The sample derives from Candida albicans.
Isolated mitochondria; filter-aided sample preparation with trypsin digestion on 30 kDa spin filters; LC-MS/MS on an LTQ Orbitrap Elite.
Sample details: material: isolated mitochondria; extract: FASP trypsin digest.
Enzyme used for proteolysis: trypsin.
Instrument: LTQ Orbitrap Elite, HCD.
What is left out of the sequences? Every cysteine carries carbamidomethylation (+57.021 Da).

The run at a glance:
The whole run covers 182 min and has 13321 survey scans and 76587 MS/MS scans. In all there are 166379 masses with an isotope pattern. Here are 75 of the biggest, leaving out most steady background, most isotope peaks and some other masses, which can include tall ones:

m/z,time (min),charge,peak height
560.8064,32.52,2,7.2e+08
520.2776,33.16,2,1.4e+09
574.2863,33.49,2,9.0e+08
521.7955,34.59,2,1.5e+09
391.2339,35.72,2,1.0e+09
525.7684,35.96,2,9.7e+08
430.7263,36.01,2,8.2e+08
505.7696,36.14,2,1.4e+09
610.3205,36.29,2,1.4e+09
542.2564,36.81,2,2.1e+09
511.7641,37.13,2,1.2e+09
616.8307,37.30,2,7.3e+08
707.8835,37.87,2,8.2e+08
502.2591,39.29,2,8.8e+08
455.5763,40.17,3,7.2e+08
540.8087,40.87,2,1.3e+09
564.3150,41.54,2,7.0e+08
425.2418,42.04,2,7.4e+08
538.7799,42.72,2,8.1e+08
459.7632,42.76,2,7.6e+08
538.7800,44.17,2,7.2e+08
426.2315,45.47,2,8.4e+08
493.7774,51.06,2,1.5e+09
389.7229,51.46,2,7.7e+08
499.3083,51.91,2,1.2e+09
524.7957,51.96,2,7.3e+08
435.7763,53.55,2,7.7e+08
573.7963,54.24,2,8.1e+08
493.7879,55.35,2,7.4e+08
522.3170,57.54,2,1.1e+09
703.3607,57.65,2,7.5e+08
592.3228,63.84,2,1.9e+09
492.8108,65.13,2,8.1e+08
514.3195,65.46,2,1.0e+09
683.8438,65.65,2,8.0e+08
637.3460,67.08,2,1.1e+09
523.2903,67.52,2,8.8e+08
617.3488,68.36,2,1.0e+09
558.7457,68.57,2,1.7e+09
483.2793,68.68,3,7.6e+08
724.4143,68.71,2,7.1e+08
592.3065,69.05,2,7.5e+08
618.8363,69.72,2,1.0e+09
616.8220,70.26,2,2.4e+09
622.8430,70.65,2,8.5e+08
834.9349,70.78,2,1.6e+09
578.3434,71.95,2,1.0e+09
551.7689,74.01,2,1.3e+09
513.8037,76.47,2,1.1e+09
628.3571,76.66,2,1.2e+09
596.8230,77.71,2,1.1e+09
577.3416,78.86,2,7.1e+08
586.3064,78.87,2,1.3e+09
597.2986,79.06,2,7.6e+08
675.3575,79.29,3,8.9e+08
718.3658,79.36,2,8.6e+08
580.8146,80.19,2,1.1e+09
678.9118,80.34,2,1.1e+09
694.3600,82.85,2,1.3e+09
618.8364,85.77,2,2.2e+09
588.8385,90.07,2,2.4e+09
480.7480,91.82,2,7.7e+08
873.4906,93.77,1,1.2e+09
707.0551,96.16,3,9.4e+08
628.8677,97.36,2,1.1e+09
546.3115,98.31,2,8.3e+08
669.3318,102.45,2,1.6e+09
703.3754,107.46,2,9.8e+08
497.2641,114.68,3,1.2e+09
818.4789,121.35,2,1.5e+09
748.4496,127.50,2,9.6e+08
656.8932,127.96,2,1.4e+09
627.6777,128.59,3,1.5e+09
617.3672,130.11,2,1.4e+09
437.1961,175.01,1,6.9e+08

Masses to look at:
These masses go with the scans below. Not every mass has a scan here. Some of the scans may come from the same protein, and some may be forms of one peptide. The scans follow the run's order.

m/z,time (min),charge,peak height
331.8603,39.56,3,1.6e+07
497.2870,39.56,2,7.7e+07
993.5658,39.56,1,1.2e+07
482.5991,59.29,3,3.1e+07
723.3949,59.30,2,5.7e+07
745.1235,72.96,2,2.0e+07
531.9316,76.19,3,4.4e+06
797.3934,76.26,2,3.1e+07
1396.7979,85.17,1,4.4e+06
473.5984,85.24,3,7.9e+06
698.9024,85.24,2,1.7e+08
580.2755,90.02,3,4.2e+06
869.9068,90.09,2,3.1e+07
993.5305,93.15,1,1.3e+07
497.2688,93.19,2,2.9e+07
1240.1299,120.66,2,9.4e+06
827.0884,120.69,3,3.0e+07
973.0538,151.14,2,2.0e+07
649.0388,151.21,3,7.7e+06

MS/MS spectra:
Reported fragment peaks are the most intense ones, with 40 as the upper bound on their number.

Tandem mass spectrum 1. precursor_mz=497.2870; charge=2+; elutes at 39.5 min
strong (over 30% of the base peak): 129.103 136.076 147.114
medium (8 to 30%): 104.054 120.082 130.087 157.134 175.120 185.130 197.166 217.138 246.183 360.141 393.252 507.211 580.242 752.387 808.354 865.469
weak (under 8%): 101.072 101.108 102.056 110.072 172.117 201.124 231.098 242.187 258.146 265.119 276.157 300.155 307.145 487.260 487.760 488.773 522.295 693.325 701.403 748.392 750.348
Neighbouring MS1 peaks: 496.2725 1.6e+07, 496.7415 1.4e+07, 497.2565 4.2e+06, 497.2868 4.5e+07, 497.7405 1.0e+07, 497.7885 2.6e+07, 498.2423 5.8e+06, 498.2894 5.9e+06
Leading candidate: KLTEEFVK
Chance of being right: 99%
Marked peaks:
mz,ion
101.108,a1
102.056,immonium E
120.082,immonium F
129.103,y1-H2O
130.087,y1-NH3
147.114,y1
242.187,b2
246.183,y2
360.141,int(TEE)
393.252,y3
488.773,p-NH3 2+
507.211,int(TEEF)
522.295,y4
748.392,b6
752.387,y6
865.469,y7

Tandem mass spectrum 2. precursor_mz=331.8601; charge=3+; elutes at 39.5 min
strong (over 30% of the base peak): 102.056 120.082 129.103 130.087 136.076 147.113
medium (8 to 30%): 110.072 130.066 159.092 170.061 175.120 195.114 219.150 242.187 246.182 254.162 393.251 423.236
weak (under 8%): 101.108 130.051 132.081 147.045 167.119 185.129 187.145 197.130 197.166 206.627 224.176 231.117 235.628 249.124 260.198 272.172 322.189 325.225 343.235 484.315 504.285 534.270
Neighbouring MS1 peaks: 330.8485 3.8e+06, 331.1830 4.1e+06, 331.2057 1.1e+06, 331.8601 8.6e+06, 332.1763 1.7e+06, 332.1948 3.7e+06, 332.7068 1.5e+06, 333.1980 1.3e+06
The same neutral mass as scan 1, at another charge and at about the same time. Shared peaks include that scan's b2, y1, y2 and y3.
Leading candidate: KLTEEFVK
Chance of being right: 99%
Marked peaks:
mz,ion
101.108,a1
102.056,immonium E
120.082,immonium F
129.103,y1-H2O
130.087,y1-NH3
147.113,y1
197.130,y3 2+
224.176,b2-H2O
242.187,b2
246.182,y2
325.225,b3-H2O
343.235,b3
393.251,y3
504.285,y4-H2O

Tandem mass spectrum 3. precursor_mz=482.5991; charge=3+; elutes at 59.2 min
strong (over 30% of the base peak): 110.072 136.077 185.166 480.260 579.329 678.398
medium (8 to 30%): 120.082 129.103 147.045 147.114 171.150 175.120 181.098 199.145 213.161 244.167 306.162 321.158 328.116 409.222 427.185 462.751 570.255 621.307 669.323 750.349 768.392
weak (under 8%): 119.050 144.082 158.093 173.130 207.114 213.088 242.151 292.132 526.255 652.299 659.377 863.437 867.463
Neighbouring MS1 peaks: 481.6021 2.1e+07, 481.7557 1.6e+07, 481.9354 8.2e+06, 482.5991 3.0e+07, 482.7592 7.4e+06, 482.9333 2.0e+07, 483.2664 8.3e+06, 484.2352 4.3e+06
Leading candidate: KNPDDVVVVAAYR
Chance of being right: 99%
Marked peaks:
mz,ion
136.077,immonium Y
158.093,y1-NH3
171.150,int(VV-CO)
175.120,y1
199.145,int(VV)
213.088,int(PD)
242.151,int(VAA)
321.158,y2-NH3
328.116,int(PDD)
409.222,y3
427.185,int(PDDV)
480.260,y4
526.255,int(PDDVV)
570.255,b5
579.329,y5
652.299,b6-NH3
669.323,b6
678.398,y6
768.392,b7
867.463,b8

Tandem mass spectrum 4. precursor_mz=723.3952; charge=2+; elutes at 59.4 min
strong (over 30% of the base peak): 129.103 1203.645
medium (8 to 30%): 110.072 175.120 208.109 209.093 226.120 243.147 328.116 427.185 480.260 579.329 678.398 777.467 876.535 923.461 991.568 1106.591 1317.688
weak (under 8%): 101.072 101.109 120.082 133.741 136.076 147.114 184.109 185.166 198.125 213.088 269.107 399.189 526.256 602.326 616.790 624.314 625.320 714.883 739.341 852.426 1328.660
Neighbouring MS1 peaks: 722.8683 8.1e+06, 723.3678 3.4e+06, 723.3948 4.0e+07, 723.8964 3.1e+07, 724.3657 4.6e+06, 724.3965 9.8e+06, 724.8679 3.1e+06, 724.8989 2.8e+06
The same neutral mass as scan 3, at another charge and at about the same time. Recurring here: that scan's y1, y4, y5 and y6.
Leading candidate: KNPDDVVVVAAYR
Chance of being right: 99%
Marked peaks:
mz,ion
101.109,a1
136.076,immonium Y
175.120,y1
213.088,int(PD)
226.120,b2-NH3
243.147,b2
328.116,int(PDD)
427.185,int(PDDV)
480.260,y4
526.256,int(PDDVV)
579.329,y5
602.326,y11 2+
625.320,int(PDDVVV)
678.398,y6
714.883,p-NH3 2+
777.467,y7
876.535,y8
991.568,y9
1106.591,y10
1203.645,y11
1317.688,y12

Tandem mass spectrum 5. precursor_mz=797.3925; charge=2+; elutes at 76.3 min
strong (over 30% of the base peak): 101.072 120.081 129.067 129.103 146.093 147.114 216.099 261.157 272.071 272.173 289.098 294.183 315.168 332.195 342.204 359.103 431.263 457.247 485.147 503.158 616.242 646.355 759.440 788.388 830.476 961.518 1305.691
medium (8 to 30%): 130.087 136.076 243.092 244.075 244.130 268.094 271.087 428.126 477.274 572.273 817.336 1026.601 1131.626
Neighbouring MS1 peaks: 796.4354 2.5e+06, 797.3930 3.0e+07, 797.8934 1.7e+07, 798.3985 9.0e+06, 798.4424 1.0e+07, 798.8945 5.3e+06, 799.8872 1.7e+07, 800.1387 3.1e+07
Leading candidate: QCSSGLMAISQVANK
Chance of being right: 99%
Marked peaks:
mz,ion
101.072,a1
129.103,y1-H2O
130.087,y1-NH3
147.114,y1
216.099,int(SQ)
244.130,y2-NH3
261.157,y2
271.087,b2-H2O
272.071,b2-NH3
289.098,b2
315.168,y3-NH3
332.195,y3
359.103,b3-NH3
431.263,y4
503.158,b5-NH3
616.242,b6-NH3
646.355,y6
759.440,y7
788.388,p-H2O 2+
817.336,b8-H2O
830.476,y8
961.518,y9
1131.626,y11
1305.691,y13

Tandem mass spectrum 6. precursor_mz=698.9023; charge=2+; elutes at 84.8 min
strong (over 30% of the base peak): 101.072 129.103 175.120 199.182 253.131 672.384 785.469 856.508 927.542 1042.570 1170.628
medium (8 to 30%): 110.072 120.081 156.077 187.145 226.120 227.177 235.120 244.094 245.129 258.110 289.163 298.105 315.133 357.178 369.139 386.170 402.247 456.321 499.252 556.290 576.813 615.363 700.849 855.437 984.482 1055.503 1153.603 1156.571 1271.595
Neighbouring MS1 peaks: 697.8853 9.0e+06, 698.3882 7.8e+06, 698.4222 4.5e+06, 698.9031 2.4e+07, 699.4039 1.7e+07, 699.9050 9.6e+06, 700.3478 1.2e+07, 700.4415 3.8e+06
Leading candidate: IIQDAAIGNVLNR
Chance of being right: 99%
Marked peaks:
mz,ion
101.072,immonium Q
175.120,y1
199.182,a2
227.177,b2
244.094,int(QD)
258.110,int(DAA)
289.163,y2
315.133,int(QDA)
357.178,int(IQD)
386.170,int(QDAA)
402.247,y3
576.813,y11-H2O 2+
615.363,y5
672.384,y6
785.469,y7
856.508,y8
927.542,y9
1042.570,y10
1153.603,y11-NH3
1170.628,y11

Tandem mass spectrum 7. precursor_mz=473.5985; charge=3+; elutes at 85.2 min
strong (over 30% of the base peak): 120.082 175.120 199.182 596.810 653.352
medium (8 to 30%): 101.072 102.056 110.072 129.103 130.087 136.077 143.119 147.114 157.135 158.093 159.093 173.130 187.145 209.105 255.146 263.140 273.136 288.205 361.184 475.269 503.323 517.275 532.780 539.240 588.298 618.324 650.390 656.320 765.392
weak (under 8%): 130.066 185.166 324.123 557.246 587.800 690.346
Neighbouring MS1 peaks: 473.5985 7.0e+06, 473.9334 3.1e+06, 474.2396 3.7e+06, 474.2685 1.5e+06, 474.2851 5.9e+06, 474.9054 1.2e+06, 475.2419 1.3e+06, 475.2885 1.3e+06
Leading candidate: none found

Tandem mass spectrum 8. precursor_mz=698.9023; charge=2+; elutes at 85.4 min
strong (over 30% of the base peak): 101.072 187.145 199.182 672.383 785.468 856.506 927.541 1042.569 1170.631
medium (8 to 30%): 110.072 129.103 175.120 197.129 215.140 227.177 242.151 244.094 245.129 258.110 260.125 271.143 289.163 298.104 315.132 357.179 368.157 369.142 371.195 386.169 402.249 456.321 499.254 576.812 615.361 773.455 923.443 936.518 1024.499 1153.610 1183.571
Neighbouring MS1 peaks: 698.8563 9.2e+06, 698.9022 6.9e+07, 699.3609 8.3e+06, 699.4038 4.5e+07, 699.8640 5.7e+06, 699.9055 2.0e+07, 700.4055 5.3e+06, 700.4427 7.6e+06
Same precursor as scan 6. The peaks in common include that scan's y3, y5, y6, y7, y8, y9, y10 and y11.
Leading candidate: IIQDAAIGNVLNR
Chance of being right: 99%
Marked peaks:
mz,ion
101.072,immonium Q
175.120,y1
199.182,a2
227.177,b2
242.151,int(IQ)
244.094,int(QD)
258.110,int(DAA)
271.143,int(GNV)
289.163,y2
315.132,int(QDA)
357.179,int(IQD)
371.195,int(DAAI)
386.169,int(QDAA)
402.249,y3
576.812,y11-H2O 2+
615.361,y5
672.383,y6
785.468,y7
856.506,y8
927.541,y9
1042.569,y10
1153.610,y11-NH3
1170.631,y11

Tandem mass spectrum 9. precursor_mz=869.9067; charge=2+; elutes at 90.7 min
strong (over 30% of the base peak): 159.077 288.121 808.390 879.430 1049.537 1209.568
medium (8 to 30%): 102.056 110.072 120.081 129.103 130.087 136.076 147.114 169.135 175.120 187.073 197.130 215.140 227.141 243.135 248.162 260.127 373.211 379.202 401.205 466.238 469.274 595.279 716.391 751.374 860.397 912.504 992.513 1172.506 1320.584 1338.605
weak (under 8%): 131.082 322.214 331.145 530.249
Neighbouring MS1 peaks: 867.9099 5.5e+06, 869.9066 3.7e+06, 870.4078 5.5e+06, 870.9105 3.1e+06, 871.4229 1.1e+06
Leading candidate: TGEIECGLAGGVESMTK
Chance of being right: 99%
Marked peaks:
mz,ion
102.056,immonium E
129.103,y1-H2O
130.087,y1-NH3
131.082,a2
147.114,y1
159.077,b2
187.073,int(GE)
215.140,int(EI-CO)
243.135,int(EI)
248.162,y2
260.127,a3
288.121,b3
331.145,int(CGL)
373.211,a4
379.202,y3
401.205,b4
466.238,y4
530.249,b5
595.279,y5
751.374,y7
808.390,y8
879.430,y9
992.513,y10
1049.537,y11
1209.568,y12
1338.605,y13

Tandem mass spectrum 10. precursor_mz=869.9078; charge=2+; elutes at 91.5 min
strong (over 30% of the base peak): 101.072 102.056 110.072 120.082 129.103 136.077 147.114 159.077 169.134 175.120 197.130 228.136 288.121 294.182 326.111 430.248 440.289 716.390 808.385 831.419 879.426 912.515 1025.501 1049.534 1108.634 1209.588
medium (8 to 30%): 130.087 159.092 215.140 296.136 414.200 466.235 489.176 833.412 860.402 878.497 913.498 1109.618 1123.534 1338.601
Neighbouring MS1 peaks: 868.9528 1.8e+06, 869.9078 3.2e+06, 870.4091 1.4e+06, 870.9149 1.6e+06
The same precursor as scan 9. The peaks in common include scan 9's b2, b3, y1, y4, y8, y9, y11 and y13.
Leading candidate: TGEIECGLAGGVESMTK
Chance of being right: 98%
Marked peaks:
mz,ion
102.056,immonium E
129.103,y1-H2O
130.087,y1-NH3
147.114,y1
159.077,b2
288.121,b3
466.235,y4
808.385,y8
879.426,y9
1049.534,y11
1338.601,y13

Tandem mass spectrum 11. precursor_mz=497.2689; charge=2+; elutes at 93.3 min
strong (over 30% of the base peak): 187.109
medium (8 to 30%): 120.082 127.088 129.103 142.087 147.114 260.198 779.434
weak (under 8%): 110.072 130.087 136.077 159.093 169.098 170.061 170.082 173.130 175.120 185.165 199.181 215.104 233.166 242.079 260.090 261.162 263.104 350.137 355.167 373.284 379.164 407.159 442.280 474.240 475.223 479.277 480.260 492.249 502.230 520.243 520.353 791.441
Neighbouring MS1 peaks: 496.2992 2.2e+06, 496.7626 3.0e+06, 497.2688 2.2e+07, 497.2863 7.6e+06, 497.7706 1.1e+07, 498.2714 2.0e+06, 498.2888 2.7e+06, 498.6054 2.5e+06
Leading candidate: DVGSDFLLK
Chance of being right: 99%
Marked peaks:
mz,ion
120.082,immonium F
129.103,y1-H2O
130.087,y1-NH3
147.114,y1
187.109,a2
215.104,b2
233.166,int(FL-CO)
242.079,int(GSD-H2O)
260.090,int(GSD)
260.198,y2
261.162,int(FL)
263.104,int(DF)
350.137,int(SDF)
373.284,y3
407.159,int(GSDF)
520.353,y4
779.434,y7

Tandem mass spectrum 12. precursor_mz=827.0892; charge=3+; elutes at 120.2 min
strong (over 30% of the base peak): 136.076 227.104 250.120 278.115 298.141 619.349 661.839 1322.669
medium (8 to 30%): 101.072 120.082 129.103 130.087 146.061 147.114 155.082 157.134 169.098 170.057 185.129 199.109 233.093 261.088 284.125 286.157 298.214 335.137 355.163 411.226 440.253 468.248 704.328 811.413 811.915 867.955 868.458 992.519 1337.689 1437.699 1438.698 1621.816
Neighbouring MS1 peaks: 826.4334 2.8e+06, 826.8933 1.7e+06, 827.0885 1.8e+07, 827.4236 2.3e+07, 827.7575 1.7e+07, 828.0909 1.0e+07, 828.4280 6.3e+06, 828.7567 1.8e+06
Leading candidate: NYGPEALIAIDPAYEKDPEFVK
Chance of being right: 90%
Marked peaks:
mz,ion
120.082,immonium F
129.103,y1-H2O
130.087,y1-NH3
136.076,immonium Y
147.114,y1
155.082,int(GP)
157.134,int(AL-CO)
169.098,int(PA)
185.129,int(AL)
199.109,int(PE-CO)
227.104,int(PE)
250.120,a2
261.088,b2-NH3
278.115,b2
284.125,int(GPE)
298.141,int(PEA)
298.214,int(ALI)
335.137,b3
355.163,int(GPEA)
411.226,int(PEAL)
619.349,y5
661.839,y11 2+
704.328,int(PAYEKD)
811.413,y14 2+
811.915,y14 2+ isotope
867.955,y15 2+
868.458,y15 2+ isotope
1322.669,y11
1437.699,y12
1438.698,y12 isotope
1621.816,y14

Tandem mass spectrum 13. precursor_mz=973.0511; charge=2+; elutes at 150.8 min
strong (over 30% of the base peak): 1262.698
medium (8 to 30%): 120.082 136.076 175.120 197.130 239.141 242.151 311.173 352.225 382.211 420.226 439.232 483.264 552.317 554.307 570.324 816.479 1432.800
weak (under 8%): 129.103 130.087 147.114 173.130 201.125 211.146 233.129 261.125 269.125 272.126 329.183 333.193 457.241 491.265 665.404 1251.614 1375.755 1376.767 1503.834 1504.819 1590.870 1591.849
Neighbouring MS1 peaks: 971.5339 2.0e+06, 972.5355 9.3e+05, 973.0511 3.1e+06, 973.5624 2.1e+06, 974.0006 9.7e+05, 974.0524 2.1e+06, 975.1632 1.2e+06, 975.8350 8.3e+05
Leading candidate: GALLSAGLPYSVPFVALNR
Chance of being right: 90%
Marked peaks:
mz,ion
120.082,immonium F
136.076,immonium Y
173.130,int(LS-CO)
175.120,y1
197.130,int(VP)
201.125,int(LS)
211.146,int(LP)
233.129,int(PY-CO)
242.151,b3
261.125,int(PY)
329.183,int(LSAG)
552.317,b7-H2O
570.324,b7
665.404,b8-H2O
816.479,y7
1262.698,y11
1375.755,y12
1376.767,y12 isotope
1432.800,y13
1503.834,y14
1590.870,y15

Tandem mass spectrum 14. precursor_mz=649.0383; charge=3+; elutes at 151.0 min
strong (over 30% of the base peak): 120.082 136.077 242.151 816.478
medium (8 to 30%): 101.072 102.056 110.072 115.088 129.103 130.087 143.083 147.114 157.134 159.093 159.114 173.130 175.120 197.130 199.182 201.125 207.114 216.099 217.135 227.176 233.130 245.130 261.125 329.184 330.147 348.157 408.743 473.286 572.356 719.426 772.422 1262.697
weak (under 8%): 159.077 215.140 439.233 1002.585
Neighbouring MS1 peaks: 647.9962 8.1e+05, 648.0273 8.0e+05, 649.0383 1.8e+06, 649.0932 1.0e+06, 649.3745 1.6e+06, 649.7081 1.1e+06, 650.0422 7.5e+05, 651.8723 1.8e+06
Same neutral mass as scan 13, in a different charge state and at about the same time. The peaks in common include scan 13's b3, y1, y7 and y11.
Leading candidate: GALLSAGLPYSVPFVALNR
Chance of being right: 90%
Marked peaks:
mz,ion
101.072,a2
120.082,immonium F
136.077,immonium Y
159.077,int(SA)
173.130,int(LS-CO)
175.120,y1
197.130,int(VP)
199.182,int(LL-CO)
201.125,int(LS)
216.099,int(SAG)
217.135,int(PF-CO)
227.176,int(LL)
233.130,int(PY-CO)
242.151,b3
245.130,int(PF)
261.125,int(PY)
329.184,int(LSAG)
330.147,int(PYS-H2O)
348.157,int(PYS)
408.743,y7 2+
473.286,y4
572.356,y5
719.426,y6
816.478,y7
1002.585,y9
1262.697,y11

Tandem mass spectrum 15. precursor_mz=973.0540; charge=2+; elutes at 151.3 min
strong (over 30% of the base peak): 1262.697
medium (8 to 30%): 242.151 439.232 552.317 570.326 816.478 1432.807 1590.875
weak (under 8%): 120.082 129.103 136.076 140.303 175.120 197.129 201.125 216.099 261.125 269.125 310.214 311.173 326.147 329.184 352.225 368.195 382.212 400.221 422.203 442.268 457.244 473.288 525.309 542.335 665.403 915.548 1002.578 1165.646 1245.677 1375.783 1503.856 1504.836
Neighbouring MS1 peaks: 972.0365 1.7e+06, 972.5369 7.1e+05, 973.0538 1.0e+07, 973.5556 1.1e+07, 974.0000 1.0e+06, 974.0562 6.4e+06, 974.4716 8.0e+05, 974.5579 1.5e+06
The same neutral mass as scan 14, in a different charge state and at about the same time. The peaks in common include scan 14's b3, y1, y4, y7, y9 and y11.
Leading candidate: GALLSAGLPYSVPFVALNR
Chance of being right: 99%
Marked peaks:
mz,ion
120.082,immonium F
136.076,immonium Y
175.120,y1
197.129,int(VP)
201.125,int(LS)
216.099,int(SAG)
242.151,b3
261.125,int(PY)
329.184,int(LSAG)
442.268,b5
473.288,y4
542.335,a7
552.317,b7-H2O
570.326,b7
665.403,b8-H2O
816.478,y7
915.548,y8
1002.578,y9
1165.646,y10
1245.677,y11-NH3
1262.697,y11
1375.783,y12
1432.807,y13
1503.856,y14
1590.875,y15

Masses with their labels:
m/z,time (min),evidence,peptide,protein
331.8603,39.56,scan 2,KLTEEFVK,FOX3
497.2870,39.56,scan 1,KLTEEFVK,FOX3
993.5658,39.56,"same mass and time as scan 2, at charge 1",KLTEEFVK,FOX3
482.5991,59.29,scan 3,KNPDDVVVVAAYR,FOX3
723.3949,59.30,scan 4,KNPDDVVVVAAYR,FOX3
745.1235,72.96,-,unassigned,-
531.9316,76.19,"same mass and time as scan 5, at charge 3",QCSSGLMAISQVANK,FOX3
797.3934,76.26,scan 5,QCSSGLMAISQVANK,FOX3
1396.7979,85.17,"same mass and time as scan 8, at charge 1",IIQDAAIGNVLNR,FOX3
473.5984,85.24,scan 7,unassigned,-
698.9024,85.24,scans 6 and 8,IIQDAAIGNVLNR,FOX3
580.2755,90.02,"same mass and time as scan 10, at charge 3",TGEIECGLAGGVESMTK,FOX3
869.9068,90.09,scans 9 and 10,TGEIECGLAGGVESMTK,FOX3
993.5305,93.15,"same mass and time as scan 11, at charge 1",DVGSDFLLK,FOX3
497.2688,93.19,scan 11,DVGSDFLLK,FOX3
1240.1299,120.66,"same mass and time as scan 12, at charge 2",NYGPEALIAIDPAYEKDPEFVK,FOX3
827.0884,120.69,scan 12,NYGPEALIAIDPAYEKDPEFVK,FOX3
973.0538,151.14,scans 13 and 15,GALLSAGLPYSVPFVALNR,FOX3
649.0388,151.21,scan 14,GALLSAGLPYSVPFVALNR,FOX3

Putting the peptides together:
- Scans 1, 2, 3, 4, 5, 6, 8, 9, 10, 11, 12, 13, 14 and 15: 8 peptides of acetyl-CoA C-acyltransferase (FOX3, Q5AJ90). These scans cover residues 10-22, 35-51, 59-71, 80-113 and 116-154 of its 410 residues.